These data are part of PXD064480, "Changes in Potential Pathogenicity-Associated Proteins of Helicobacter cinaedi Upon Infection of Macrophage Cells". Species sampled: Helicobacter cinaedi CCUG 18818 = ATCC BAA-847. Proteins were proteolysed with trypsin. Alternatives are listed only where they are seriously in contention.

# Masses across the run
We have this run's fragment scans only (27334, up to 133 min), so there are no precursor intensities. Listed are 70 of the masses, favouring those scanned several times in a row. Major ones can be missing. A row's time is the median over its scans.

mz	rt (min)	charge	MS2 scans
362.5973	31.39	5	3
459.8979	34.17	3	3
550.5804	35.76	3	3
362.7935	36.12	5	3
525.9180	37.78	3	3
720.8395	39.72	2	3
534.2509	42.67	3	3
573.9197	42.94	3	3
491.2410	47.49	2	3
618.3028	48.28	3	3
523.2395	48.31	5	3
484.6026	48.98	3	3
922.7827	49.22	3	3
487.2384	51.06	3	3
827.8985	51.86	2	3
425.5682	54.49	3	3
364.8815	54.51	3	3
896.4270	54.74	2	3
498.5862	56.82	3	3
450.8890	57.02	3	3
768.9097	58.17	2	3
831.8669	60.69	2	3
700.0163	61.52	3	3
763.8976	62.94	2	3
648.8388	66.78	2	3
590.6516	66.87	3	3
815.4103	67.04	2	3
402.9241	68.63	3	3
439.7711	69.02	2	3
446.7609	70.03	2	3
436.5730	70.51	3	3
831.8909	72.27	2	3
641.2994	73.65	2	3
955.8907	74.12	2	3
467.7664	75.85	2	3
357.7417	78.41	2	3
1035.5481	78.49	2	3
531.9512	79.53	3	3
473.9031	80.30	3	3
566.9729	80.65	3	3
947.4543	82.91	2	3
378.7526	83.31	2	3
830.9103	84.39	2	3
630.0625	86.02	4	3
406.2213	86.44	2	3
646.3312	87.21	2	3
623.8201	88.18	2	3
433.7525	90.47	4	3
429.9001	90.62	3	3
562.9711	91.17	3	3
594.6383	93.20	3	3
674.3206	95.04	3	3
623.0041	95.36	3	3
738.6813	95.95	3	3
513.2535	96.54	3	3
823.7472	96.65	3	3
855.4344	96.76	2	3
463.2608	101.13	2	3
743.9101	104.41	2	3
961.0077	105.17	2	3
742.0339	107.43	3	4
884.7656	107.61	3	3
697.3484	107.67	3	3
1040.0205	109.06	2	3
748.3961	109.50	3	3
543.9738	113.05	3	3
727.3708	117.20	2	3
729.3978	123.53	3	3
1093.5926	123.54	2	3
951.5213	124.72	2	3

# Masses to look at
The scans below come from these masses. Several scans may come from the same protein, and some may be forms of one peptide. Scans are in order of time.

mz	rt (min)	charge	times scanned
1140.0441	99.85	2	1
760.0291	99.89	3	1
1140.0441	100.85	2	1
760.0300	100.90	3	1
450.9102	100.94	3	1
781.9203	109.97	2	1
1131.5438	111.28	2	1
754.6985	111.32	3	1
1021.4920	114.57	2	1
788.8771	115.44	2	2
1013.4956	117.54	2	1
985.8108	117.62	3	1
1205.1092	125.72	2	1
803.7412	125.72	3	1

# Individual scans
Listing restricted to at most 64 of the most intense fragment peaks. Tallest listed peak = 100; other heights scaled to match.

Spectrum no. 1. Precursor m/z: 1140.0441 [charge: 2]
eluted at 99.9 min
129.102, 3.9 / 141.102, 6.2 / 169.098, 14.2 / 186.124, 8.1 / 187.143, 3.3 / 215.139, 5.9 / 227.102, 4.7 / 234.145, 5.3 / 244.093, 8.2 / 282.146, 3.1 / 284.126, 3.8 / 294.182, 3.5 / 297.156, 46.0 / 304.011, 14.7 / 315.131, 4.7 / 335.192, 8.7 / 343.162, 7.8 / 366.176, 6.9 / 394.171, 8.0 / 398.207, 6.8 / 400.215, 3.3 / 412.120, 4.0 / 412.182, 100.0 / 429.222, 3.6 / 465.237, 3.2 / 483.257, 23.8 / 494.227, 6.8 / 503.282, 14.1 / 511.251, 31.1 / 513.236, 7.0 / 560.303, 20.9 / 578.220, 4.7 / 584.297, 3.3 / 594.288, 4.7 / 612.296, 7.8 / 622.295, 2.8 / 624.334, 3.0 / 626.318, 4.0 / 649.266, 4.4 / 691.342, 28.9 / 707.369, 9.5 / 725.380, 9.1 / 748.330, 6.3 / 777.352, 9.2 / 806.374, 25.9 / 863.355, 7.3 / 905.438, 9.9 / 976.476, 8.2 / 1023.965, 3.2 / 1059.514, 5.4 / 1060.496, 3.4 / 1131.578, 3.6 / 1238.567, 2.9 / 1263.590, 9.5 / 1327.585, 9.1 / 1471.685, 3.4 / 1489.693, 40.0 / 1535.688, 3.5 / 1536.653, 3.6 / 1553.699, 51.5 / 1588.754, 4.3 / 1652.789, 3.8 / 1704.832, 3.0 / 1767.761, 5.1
Assignment: ITPAQDVPEGFM[Oxidation]AVDMGPATSK as its M+1 isotope (0.99)
Source protein: Phosphoglycerate kinase (pgk, A0AAI8MM31)
Fragment ions:
y1-H2O+	129.102
a2+	187.143
b2+	215.139
y2+	234.145
int(PEG)	284.126
b3-H2O+	294.182
int(PAQ)	297.156
int(AQD)	315.131
y3+	335.192
int(QDV)	343.162
int(PAQD)	412.182
y5+	503.282
int(PAQDV)	511.251
y6+	560.303
b6+	626.318
int(PEGFM[Oxidation]A)	649.266
y7+	691.342
b7-H2O+	707.369
b7+	725.380
y15++	777.352
y8+	806.374
y9+	905.438
y10+	976.476
y20-NH3++	1023.965
y11-CH4SO+	1059.514
y13+	1327.585
y15-CH4SO+	1489.693
y15-H2O+	1535.688
y15-NH3+	1536.653
y15+	1553.699

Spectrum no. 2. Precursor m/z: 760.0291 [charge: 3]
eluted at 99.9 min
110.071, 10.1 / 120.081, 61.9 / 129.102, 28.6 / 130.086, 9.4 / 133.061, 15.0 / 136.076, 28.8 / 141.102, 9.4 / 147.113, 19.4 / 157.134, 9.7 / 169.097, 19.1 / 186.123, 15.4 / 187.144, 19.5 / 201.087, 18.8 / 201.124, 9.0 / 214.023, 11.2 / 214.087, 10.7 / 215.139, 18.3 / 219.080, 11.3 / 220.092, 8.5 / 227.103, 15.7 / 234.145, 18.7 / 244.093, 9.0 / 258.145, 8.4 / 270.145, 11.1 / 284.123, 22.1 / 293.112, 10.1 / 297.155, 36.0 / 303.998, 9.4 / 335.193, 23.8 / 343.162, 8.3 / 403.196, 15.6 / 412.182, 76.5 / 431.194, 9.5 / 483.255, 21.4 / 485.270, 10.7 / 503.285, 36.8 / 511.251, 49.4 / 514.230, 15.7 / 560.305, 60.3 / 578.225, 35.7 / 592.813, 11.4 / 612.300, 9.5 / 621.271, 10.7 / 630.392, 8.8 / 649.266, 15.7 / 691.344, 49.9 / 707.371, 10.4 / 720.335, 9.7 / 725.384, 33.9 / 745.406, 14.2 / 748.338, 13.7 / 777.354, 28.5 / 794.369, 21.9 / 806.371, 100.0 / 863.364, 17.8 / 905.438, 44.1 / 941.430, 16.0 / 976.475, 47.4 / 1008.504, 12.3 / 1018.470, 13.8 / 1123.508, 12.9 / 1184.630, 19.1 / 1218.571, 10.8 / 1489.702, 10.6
Assignment: ITPAQDVPEGFM[Oxidation]AVDMGPATSK (0.99)
Source protein: Phosphoglycerate kinase (pgk, A0AAI8MM31)
Fragment ions:
immonium F	120.081
y1-H2O+	129.102
y1-NH3+	130.086
int(PA-CO)	141.102
y1+	147.113
int(PA)	169.097
a2+	187.144
b2+	215.139
int(M[Oxidation]A)	219.080
int(PE)	227.103
y2+	234.145
int(QD)	244.093
int(TPA)	270.145
int(PEG)	284.123
int(PAQ)	297.155
y3+	335.193
int(QDV)	343.162
int(PAQD)	412.182
int(PEGF)	431.194
y5-H2O+	485.270
y5+	503.285
int(PAQDV)	511.251
y6+	560.305
int(PEGFM[Oxidation])	578.225
int(PEGFM[Oxidation]A)	649.266
y7+	691.344
b7-H2O+	707.371
b7+	725.384
y15++	777.354
y8+	806.371
y9+	905.438
y10+	976.475
b10+	1008.504
y11+	1123.508
y15-CH4SO+	1489.702

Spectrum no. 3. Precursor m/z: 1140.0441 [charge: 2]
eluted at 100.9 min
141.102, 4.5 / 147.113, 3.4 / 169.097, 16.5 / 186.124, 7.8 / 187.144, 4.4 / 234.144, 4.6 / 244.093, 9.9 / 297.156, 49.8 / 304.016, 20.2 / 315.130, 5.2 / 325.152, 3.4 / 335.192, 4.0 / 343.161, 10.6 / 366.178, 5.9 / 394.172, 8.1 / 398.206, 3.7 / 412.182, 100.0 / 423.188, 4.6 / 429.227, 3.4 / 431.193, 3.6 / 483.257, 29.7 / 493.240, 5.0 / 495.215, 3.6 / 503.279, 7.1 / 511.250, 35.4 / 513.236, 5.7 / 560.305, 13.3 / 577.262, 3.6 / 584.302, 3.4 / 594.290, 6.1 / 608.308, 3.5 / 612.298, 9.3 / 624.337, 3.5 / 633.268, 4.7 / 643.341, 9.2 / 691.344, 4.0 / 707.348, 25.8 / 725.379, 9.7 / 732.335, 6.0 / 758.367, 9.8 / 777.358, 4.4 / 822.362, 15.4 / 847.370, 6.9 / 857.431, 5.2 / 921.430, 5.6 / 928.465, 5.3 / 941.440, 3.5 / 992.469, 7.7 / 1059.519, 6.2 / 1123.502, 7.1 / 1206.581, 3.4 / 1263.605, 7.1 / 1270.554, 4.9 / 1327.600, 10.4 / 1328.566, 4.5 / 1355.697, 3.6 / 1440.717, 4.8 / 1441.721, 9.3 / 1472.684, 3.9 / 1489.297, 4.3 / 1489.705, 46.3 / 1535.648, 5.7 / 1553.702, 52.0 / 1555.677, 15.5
Assignment: ITPAQDVPEGFMAVDM[Oxidation]GPATSK as its M+1 isotope (0.99)
Source protein: Phosphoglycerate kinase (pgk, A0AAI8MM31)
Fragment ions:
y1+	147.113
a2+	187.144
y2+	234.144
int(PAQ)	297.156
int(AQD)	315.130
y3+	335.192
int(QDV)	343.161
int(TPAQ)	398.206
int(PAQD)	412.182
int(PEGF)	431.193
y5+	503.279
int(PAQDV)	511.250
y6+	560.305
b6-H2O+	608.308
int(PEGFMA)	633.268
y7-CH4SO+	643.341
y7+	707.348
b7+	725.379
y8-CH4SO+	758.367
y15++	777.358
y8+	822.362
y9-CH4SO+	857.431
y9+	921.430
y10+	992.469
y11+	1123.502
y12-CH4SO+	1206.581
y13-CH4SO+	1263.605
y13+	1327.600
y15-CH4SO+	1489.705
y15+	1553.702

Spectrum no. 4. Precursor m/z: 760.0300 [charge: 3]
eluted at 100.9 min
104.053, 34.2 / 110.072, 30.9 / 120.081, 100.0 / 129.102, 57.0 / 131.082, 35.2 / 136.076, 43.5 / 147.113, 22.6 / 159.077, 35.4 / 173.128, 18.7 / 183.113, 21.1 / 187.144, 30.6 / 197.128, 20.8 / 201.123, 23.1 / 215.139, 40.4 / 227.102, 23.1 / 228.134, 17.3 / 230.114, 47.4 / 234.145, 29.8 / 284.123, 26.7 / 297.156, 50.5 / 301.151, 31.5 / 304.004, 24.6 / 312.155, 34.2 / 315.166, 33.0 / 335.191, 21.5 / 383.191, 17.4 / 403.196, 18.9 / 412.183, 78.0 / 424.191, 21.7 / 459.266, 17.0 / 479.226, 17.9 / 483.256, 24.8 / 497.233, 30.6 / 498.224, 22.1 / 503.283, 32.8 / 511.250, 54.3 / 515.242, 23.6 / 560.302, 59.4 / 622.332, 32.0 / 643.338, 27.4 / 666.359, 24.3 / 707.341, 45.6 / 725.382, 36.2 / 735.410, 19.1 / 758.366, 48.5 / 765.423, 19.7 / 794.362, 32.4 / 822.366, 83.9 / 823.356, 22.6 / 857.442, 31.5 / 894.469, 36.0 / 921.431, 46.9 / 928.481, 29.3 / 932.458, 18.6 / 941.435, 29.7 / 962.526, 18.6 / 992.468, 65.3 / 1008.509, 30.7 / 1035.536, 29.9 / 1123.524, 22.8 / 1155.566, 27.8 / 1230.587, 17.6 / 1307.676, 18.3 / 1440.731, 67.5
Same precursor as scan 2. A modification may sit on another residue here, which would move the fragments between the two sites. Shared peaks include that scan's b7+, b10+, y1+, y2+, y3+, y5+, y6+ and y11+.
Assignment: ITPAQDVPEGFMAVDM[Oxidation]GPATSK (0.99)
Source protein: Phosphoglycerate kinase (pgk, A0AAI8MM31)
Fragment ions:
immonium M	104.053
immonium F	120.081
y1-H2O+	129.102
y1+	147.113
a2+	187.144
b2-H2O+	197.128
b2+	215.139
y2+	234.145
int(PEG)	284.123
int(PAQ)	297.156
int(DVP)	312.155
y3+	335.191
int(VPEG)	383.191
int(PAQD)	412.183
y5+	503.283
int(PAQDV)	511.250
y6+	560.302
y7-CH4SO+	643.338
y7+	707.341
b7+	725.382
y8-CH4SO+	758.366
y8+	822.366
y9-CH4SO+	857.442
y9+	921.431
y10+	992.468
b10+	1008.509
y11+	1123.524
b11+	1155.566

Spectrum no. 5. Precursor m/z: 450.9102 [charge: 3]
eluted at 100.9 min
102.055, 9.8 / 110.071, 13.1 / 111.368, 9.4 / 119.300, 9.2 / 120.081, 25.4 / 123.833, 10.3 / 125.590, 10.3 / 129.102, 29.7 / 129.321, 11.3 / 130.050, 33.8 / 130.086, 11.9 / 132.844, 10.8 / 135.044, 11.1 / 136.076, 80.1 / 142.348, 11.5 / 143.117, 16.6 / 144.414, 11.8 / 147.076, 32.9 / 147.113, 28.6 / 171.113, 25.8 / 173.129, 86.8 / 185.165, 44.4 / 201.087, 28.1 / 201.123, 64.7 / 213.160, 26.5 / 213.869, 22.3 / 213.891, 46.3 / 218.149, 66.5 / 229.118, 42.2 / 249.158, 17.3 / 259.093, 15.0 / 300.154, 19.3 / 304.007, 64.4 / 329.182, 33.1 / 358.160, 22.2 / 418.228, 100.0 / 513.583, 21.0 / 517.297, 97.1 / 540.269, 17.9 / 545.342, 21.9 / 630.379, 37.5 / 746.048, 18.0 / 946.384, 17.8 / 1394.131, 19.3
Assignment: SLVEEYLVAEAK (0.99)
Source protein: Phosphoglycerate kinase (pgk, A0AAI8MM31)
Fragment ions:
immonium E	102.055
y1-H2O+	129.102
y1-NH3+	130.086
immonium Y	136.076
int(VA-CO)	143.117
y1+	147.113
int(VA)	171.113
a2+	173.129
int(LV-CO)	185.165
int(AE)	201.087
b2+	201.123
int(LV)	213.160
y2+	218.149
int(VE)	229.118
int(EE)	259.093
int(VAE)	300.154
y3-H2O+	329.182
int(VEE)	358.160
y4+	418.228
y5+	517.297
b5-H2O+	540.269
y6+	630.379

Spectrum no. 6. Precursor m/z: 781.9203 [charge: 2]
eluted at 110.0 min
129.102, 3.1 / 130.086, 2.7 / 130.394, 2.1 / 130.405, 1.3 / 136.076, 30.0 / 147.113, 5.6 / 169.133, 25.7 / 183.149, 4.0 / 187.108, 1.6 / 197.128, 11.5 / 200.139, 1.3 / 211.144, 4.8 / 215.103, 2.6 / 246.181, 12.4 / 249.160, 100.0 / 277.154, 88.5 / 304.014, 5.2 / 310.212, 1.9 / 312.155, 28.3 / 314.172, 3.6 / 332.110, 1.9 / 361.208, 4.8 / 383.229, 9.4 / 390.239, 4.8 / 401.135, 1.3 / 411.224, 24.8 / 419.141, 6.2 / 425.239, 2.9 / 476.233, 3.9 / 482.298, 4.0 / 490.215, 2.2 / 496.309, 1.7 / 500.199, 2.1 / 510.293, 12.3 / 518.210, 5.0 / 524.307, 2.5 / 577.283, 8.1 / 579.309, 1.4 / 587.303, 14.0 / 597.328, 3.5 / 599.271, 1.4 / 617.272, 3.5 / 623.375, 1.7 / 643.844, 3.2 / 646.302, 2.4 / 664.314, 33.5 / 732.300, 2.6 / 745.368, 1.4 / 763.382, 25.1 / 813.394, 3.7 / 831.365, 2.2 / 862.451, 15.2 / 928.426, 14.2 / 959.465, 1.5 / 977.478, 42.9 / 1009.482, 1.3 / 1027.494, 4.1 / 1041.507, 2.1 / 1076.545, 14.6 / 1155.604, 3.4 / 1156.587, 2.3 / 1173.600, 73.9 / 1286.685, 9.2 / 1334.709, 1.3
Assignment: IYLPVDVVSTDDVK (0.99)
Source protein: Phosphoglycerate kinase (pgk, A0AAI8MM31)
Fragment ions:
y1-H2O+	129.102
y1-NH3+	130.086
immonium Y	136.076
y1+	147.113
int(PV-CO)	169.133
int(LP-CO)	183.149
int(VS)	187.108
int(PV)	197.128
int(LP)	211.144
int(VD)	215.103
y2+	246.181
a2+	249.160
b2+	277.154
int(LPV)	310.212
int(PVD)	312.155
int(VDV)	314.172
int(TDD)	332.110
y3+	361.208
b3+	390.239
int(PVDV)	411.224
int(STDD)	419.141
int(LPVD)	425.239
y4+	476.233
int(PVDVV)	510.293
y5+	577.283
y11++	587.303
int(PVDVVS)	597.328
y12++	643.844
y6-H2O+	646.302
y6+	664.314
y7-H2O+	745.368
y7+	763.382
y8+	862.451
y9-H2O+	959.465
y9+	977.478
y10+	1076.545
y11+	1173.600
y12+	1286.685

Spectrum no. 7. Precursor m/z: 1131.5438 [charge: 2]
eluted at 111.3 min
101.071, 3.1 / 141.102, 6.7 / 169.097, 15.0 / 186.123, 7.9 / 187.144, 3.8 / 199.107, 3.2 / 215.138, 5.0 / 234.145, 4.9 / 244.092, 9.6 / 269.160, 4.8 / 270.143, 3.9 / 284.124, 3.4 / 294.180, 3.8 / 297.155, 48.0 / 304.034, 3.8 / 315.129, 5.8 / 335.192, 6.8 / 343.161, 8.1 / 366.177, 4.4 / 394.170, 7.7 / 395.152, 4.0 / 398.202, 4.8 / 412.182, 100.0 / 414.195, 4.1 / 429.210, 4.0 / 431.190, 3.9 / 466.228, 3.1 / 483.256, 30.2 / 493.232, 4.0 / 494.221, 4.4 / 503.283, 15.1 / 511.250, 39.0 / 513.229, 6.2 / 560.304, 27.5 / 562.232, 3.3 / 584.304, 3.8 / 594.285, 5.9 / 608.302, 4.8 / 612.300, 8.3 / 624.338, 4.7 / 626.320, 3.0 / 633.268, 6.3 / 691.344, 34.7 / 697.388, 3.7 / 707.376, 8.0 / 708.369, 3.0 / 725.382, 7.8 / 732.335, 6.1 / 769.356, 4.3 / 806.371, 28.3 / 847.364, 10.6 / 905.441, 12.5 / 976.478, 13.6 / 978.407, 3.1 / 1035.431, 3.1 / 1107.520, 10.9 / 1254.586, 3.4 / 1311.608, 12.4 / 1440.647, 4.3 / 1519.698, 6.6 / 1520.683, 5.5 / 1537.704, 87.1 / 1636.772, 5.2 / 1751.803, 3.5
Relative to scan 2, this peptide measures about 15.99 Da lighter. Shared peaks include that scan's y2+, y3+, y5+, y6+, y7+, y8+, y9+ and y10+. Shifted by that mass, divided by the ion's charge: scan 2's y11+ to 1107.520, y15++ to 769.356.
Assignment: ITPAQDVPEGFMAVDMGPATSK (0.99)
Source protein: Phosphoglycerate kinase (pgk, A0AAI8MM31)
Fragment ions:
immonium Q	101.071
int(PA-CO)	141.102
int(PA)	169.097
a2+	187.144
int(TP)	199.107
b2+	215.138
y2+	234.145
int(QD)	244.092
int(TPA)	270.143
int(PEG)	284.124
b3-H2O+	294.180
int(PAQ)	297.155
int(AQD)	315.129
y3+	335.192
int(QDV)	343.161
int(TPAQ)	398.202
int(PAQD)	412.182
int(PEGF)	431.190
y5+	503.283
int(PAQDV)	511.250
y6+	560.304
int(PEGFM)	562.232
b6-H2O+	608.302
b6+	626.320
int(PEGFMA)	633.268
y7+	691.344
a7+	697.388
b7-H2O+	707.376
b7+	725.382
y15++	769.356
y8+	806.371
y9+	905.441
y10+	976.478
y11+	1107.520
y12+	1254.586
y13+	1311.608
y14+	1440.647
y15-H2O+	1519.698
y15-NH3+	1520.683
y15+	1537.704
y16+	1636.772
y17+	1751.803

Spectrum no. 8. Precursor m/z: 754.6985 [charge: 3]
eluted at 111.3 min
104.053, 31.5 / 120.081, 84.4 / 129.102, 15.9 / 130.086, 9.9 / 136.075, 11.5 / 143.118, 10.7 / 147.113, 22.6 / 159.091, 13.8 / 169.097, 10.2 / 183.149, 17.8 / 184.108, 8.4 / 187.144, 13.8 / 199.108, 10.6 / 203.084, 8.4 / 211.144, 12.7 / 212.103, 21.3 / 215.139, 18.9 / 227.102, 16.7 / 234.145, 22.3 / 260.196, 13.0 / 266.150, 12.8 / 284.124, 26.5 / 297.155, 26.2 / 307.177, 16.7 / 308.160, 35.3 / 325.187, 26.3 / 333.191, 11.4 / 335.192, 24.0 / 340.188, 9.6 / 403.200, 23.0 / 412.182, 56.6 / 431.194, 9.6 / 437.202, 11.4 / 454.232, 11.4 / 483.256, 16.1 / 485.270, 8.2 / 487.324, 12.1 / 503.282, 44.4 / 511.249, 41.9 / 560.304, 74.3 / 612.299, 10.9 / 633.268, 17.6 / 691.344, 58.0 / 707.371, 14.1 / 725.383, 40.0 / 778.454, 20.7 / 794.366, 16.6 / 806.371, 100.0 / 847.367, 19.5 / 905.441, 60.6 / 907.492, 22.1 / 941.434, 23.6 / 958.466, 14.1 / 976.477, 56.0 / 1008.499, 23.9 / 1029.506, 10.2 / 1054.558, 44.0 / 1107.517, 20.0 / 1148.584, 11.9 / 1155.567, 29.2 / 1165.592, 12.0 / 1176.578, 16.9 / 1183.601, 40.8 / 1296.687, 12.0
Same neutral mass as scan 7, at another charge and at about the same time. Recurring here: that scan's y3+, y5+, y6+, y7+, y8+, y9+, y10+ and y11+.
Assignment: ITPAQDVPEGFMAVDMGPATSK (0.99)
Source protein: Phosphoglycerate kinase (pgk, A0AAI8MM31)
Fragment ions:
immonium M	104.053
immonium F	120.081
y1-H2O+	129.102
y1-NH3+	130.086
y1+	147.113
int(PA)	169.097
a2+	187.144
int(TP)	199.108
int(MA)	203.084
b2+	215.139
int(PE)	227.102
y2+	234.145
int(PEG)	284.124
int(PAQ)	297.155
y3+	335.192
int(PAQD)	412.182
int(PEGF)	431.194
y5-H2O+	485.270
y5+	503.282
int(PAQDV)	511.249
y6+	560.304
int(PEGFMA)	633.268
y7+	691.344
b7-H2O+	707.371
b7+	725.383
y8+	806.371
y9+	905.441
y10-H2O+	958.466
y10+	976.477
b10+	1008.499
y11+	1107.517
b11+	1155.567
Further peaks fit a co-eluting peptide: NPLEFEYQNILK, charge 2, m/z 754.40; its peaks: b2+ 212.103, y2+ 260.196, b3+ 325.187, b4+ 454.232, y4+ 487.324, y7+ 907.492, y8+ 1054.558, y9+ 1183.601, y10+ 1296.687

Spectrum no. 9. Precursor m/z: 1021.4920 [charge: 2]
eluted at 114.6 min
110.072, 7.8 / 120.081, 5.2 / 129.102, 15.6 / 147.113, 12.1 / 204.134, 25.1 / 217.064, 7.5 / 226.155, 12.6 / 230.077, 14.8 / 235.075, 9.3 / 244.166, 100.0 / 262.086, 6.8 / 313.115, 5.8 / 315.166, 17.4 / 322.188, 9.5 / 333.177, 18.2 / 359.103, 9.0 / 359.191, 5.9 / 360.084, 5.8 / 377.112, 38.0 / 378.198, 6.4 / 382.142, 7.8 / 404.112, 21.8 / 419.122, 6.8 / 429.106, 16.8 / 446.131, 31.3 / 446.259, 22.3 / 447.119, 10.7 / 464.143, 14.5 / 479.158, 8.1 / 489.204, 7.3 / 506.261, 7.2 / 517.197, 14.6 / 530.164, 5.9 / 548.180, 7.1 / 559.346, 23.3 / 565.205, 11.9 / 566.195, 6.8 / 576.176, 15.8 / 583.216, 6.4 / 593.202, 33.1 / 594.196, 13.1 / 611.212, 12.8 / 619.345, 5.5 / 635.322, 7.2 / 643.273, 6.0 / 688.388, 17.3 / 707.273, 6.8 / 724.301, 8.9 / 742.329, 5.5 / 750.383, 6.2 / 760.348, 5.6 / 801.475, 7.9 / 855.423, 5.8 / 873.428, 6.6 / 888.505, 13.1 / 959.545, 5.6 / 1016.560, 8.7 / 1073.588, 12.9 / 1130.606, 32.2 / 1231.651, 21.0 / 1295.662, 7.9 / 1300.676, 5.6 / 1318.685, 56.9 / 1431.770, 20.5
Assignment: DNM[Oxidation]SFISTGGGASLELLEGK (0.99)
Source protein: Phosphoglycerate kinase (pgk, A0AAI8MM31)
Fragment ions:
immonium F	120.081
y1-H2O+	129.102
y1+	147.113
y2+	204.134
int(M[Oxidation]S-H2O)	217.064
b2+	230.077
int(M[Oxidation]S)	235.075
int(NM[Oxidation])	262.086
b3-CH4SO+	313.115
y3-H2O+	315.166
y3+	333.177
b3-H2O+	359.103
int(ISTG)	359.191
b3-NH3+	360.084
b3+	377.112
int(M[Oxidation]SF)	382.142
b4-H2O+	446.131
y4+	446.259
b4-NH3+	447.119
b4+	464.143
y5+	559.346
a5+	583.216
b5-H2O+	593.202
b5+	611.212
y6+	688.388
b6-NH3+	707.273
b6+	724.301
y7+	801.475
y8+	888.505
y9+	959.545
y10+	1016.560
y11+	1073.588
y12+	1130.606
y13+	1231.651
y14-H2O+	1300.676
y14+	1318.685
y15+	1431.770

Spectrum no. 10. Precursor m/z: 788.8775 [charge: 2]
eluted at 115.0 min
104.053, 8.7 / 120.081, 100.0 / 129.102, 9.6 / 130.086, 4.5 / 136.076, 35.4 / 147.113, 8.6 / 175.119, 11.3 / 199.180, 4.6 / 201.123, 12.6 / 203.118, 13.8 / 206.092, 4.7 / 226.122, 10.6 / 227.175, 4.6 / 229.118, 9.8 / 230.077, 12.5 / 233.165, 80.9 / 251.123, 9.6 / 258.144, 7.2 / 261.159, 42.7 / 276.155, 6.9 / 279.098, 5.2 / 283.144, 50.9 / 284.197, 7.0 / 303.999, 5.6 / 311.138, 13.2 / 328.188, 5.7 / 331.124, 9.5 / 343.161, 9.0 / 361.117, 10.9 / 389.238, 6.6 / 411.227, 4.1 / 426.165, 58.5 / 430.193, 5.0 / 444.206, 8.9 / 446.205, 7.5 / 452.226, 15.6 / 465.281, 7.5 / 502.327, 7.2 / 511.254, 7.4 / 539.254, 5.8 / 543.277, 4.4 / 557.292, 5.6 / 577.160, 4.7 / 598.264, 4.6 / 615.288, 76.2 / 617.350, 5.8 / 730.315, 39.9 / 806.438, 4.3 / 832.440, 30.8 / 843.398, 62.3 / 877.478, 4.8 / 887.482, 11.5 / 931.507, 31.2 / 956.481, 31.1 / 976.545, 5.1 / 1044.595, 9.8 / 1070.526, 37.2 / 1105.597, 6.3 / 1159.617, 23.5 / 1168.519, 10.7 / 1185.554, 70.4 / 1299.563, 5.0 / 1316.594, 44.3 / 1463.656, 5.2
Assignment: no confident match

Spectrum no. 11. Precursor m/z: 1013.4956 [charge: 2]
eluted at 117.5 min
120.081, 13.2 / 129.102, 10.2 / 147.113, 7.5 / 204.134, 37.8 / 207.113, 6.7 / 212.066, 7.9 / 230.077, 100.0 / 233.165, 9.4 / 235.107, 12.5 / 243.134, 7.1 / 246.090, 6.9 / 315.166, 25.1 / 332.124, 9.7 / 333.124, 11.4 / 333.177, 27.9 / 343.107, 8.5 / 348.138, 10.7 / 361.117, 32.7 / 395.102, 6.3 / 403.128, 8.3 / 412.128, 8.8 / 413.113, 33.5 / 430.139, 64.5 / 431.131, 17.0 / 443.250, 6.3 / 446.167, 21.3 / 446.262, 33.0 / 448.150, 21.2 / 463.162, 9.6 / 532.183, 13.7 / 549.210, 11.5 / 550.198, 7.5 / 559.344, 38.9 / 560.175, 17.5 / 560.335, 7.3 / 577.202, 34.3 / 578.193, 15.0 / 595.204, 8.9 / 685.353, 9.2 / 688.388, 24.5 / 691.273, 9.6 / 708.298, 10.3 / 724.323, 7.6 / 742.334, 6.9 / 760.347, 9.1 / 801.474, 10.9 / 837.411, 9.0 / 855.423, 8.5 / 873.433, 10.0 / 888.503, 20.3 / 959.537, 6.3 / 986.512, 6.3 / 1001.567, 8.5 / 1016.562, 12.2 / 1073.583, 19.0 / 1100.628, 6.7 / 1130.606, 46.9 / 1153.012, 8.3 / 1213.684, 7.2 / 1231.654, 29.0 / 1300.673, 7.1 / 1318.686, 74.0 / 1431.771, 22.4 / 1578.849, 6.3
Compared with scan 9, the neutral mass is about 15.99 Da lighter. Recurring here: that scan's y8+, y9+, y10+, y11+, y12+, y13+, y14+ and y15+. Shifted by that mass: that scan's b3+ to 361.117, b4+ to 448.150, b6+ to 708.298.
Assignment: DNMSFISTGGGASLELLEGK (0.99)
Source protein: Phosphoglycerate kinase (pgk, A0AAI8MM31)
Fragment ions:
immonium F	120.081
y1-H2O+	129.102
y1+	147.113
y2+	204.134
int(SF-CO)	207.113
b2-H2O+	212.066
b2+	230.077
int(SF)	235.107
int(LE)	243.134
int(NM)	246.090
y3-H2O+	315.166
a3+	333.124
y3+	333.177
b3-H2O+	343.107
b3+	361.117
b4-H2O+	430.139
int(SLEL)	443.250
y4+	446.262
b4+	448.150
y5+	559.344
b5-H2O+	577.202
b5-NH3+	578.193
y6+	688.388
b6-NH3+	691.273
b6+	708.298
y7+	801.474
y8+	888.503
y9+	959.537
y10+	1016.562
y11+	1073.583
y12+	1130.606
y13+	1231.654
y14-H2O+	1300.673
y14+	1318.686
y15+	1431.771
y16+	1578.849

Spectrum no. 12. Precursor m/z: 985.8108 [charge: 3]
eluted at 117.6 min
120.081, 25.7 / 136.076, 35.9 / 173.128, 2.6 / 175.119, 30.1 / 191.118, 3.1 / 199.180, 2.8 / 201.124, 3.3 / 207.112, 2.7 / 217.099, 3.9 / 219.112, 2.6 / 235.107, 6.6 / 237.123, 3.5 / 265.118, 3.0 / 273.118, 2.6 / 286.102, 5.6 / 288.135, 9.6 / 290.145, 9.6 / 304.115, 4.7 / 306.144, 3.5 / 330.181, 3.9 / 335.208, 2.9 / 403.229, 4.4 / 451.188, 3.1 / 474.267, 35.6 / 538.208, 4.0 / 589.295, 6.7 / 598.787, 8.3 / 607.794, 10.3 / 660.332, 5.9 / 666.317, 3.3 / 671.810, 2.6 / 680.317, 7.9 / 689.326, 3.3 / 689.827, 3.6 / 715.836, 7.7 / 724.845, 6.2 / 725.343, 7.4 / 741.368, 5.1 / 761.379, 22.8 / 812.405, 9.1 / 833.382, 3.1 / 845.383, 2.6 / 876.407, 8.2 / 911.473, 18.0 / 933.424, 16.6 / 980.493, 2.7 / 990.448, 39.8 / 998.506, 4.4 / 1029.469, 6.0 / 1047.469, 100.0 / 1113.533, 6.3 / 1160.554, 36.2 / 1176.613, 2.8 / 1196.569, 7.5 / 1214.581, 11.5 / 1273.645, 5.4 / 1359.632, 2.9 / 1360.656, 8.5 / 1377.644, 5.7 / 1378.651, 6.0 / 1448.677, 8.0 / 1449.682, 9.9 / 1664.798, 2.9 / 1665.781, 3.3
Assignment: GTFNLAHAVSDTYAFSLIGGGDTADAIDR (0.99)
Source protein: Phosphoglycerate kinase (pgk, A0AAI8MM31)
Fragment ions:
immonium F	120.081
immonium Y	136.076
int(SL-CO)	173.128
y1+	175.119
int(AF-CO)	191.118
int(SL)	201.124
int(YA-CO)	207.112
int(AF)	219.112
int(YA)	235.107
int(TY-CO)	237.123
int(TY)	265.118
y2-NH3+	273.118
int(SDT-H2O)	286.102
b3-H2O+	288.135
y2+	290.145
int(SDT)	304.115
b3+	306.144
y3+	403.229
y4+	474.267
y5+	589.295
b12-H2O++	598.787
b12++	607.794
y6+	660.332
b13-H2O++	680.317
b13++	689.326
b13++ iso1	689.827
b14-H2O++	715.836
b14++	724.845
b14++ iso1	725.343
b7+	741.368
y7+	761.379
b8+	812.405
b16-NH3++	833.382
y8+	876.407
b9+	911.473
y9+	933.424
b10-H2O+	980.493
y10+	990.448
b10+	998.506
y11-H2O+	1029.469
y11+	1047.469
b11+	1113.533
y12+	1160.554
b12-H2O+	1196.569
b12+	1214.581
y13+	1273.645
b13-H2O+	1359.632
b13+	1377.644
b13+ iso1	1378.651
b14+	1448.677
b14+ iso1	1449.682

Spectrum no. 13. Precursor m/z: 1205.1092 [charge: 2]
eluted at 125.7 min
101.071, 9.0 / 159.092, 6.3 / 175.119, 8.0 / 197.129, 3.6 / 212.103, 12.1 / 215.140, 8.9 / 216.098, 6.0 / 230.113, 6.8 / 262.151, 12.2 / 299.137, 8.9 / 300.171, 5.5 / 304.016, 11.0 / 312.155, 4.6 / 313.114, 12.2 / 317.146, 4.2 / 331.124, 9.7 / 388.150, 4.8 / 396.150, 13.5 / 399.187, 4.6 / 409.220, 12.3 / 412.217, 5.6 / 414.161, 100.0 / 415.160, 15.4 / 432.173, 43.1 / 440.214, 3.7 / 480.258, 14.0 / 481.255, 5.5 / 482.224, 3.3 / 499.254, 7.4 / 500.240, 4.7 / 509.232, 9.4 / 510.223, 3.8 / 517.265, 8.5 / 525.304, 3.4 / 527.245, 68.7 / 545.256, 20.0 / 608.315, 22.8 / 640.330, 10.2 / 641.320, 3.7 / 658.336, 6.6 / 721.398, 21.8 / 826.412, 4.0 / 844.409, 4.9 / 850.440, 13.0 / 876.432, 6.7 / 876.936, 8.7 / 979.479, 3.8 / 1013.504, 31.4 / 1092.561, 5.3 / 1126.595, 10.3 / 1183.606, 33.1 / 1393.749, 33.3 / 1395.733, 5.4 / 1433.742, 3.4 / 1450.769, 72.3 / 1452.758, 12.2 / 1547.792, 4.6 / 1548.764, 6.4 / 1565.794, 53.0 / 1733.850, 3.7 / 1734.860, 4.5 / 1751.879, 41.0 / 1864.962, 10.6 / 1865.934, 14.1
Assignment: DSQTIIWN[Deamidated]GPLGIYEIQAFSR (0.90)
Source protein: Phosphoglycerate kinase (pgk, A0AAI8MM31)
Fragment ions:
immonium Q	101.071
immonium W	159.092
y1+	175.119
int(TI-H2O)	197.129
int(QT-H2O)	212.103
int(TI)	215.140
int(SQ)	216.098
int(QT)	230.113
y2+	262.151
int(SQT-H2O)	299.137
int(IW)	300.171
b3-H2O+	313.114
int(SQT)	317.146
b3+	331.124
y3+	409.220
b4-H2O+	414.161
b4+	432.173
y4+	480.258
a5+	517.265
b5-H2O+	527.245
b5+	545.256
y5+	608.315
b6-H2O+	640.330
b6-NH3+	641.320
b6+	658.336
y6+	721.398
b7-H2O+	826.412
b7+	844.409
y7+	850.440
y15++	876.432
y15++ iso1	876.936
y8+	1013.504
y9+	1126.595
y10+	1183.606
y12+	1393.749
y13-NH3+	1433.742
y13+	1450.769
y14-H2O+	1547.792
y14-NH3+	1548.764
y14+	1565.794
y15-H2O+	1733.850
y15-NH3+	1734.860
y15+	1751.879
y16+	1864.962

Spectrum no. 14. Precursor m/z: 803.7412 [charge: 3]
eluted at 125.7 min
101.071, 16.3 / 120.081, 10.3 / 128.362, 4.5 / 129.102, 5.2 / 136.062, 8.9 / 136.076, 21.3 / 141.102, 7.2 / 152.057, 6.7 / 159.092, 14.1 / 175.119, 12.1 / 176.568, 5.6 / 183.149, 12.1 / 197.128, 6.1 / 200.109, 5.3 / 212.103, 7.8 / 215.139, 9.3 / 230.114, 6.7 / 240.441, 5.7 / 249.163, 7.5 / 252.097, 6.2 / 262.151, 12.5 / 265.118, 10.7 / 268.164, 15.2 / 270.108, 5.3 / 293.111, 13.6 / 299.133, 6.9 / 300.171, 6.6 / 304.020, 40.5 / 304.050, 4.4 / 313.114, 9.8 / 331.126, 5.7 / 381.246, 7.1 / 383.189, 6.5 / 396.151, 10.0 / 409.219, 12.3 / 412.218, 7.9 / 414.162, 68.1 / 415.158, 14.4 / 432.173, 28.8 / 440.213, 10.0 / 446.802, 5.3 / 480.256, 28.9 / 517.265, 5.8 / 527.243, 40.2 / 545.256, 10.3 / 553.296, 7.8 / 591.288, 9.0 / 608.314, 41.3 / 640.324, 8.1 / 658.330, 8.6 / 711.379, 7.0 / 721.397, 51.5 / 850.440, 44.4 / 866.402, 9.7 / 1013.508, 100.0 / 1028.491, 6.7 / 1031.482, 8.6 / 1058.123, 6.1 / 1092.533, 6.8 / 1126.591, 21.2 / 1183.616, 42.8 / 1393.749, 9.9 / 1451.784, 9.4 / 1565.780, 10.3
The same neutral mass as scan 13, at another charge and at about the same time. The peaks in common include scan 13's y5+, y6+, y7+, y8+, y9+, y10+, y12+ and y14+.
Assignment: DSQTIIWN[Deamidated]GPLGIYEIQAFSR (0.90)
Source protein: Phosphoglycerate kinase (pgk, A0AAI8MM31)
Fragment ions:
immonium Q	101.071
immonium F	120.081
immonium Y	136.076
immonium W	159.092
y1+	175.119
int(TI-H2O)	197.128
int(QT-H2O)	212.103
int(TI)	215.139
int(QT)	230.114
y2+	262.151
int(YE-CO)	265.118
int(GPL)	268.164
int(N[Deamidated]GP)	270.108
int(YE)	293.111
int(IW)	300.171
b3-H2O+	313.114
b3+	331.126
y3+	409.219
b4-H2O+	414.162
b4+	432.173
y4+	480.256
a5+	517.265
b5-H2O+	527.243
b5+	545.256
y5-NH3+	591.288
y5+	608.314
b6-H2O+	640.324
y6+	721.397
y7+	850.440
y8+	1013.508
y9+	1126.591
y10+	1183.616
y12+	1393.749
y14+	1565.780

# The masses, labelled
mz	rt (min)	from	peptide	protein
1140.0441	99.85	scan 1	ITPAQDVPEGFM[Oxidation]AVDMGPATSK as its M+1 isotope	pgk
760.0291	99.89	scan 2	ITPAQDVPEGFM[Oxidation]AVDMGPATSK	pgk
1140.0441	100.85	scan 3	ITPAQDVPEGFMAVDM[Oxidation]GPATSK as its M+1 isotope	pgk
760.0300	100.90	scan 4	ITPAQDVPEGFMAVDM[Oxidation]GPATSK	pgk
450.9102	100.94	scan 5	SLVEEYLVAEAK	pgk
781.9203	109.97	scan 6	IYLPVDVVSTDDVK	pgk
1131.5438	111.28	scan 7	ITPAQDVPEGFMAVDMGPATSK	pgk
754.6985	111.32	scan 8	ITPAQDVPEGFMAVDMGPATSK	pgk
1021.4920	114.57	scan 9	DNM[Oxidation]SFISTGGGASLELLEGK	pgk
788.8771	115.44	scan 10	unlabelled	-
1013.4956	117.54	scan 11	DNMSFISTGGGASLELLEGK	pgk
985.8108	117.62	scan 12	GTFNLAHAVSDTYAFSLIGGGDTADAIDR	pgk
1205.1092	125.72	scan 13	DSQTIIWN[Deamidated]GPLGIYEIQAFSR	pgk
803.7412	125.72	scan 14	DSQTIIWN[Deamidated]GPLGIYEIQAFSR	pgk

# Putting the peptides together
- Scans 1, 2, 3, 4, 5, 6, 7, 8, 9, 11, 12, 13 and 14: 6 peptides of Phosphoglycerate kinase (pgk, A0AAI8MM31). These scans cover residues 245-256, 269-282, 289-310, 318-367 and 372-391 of its 402 residues.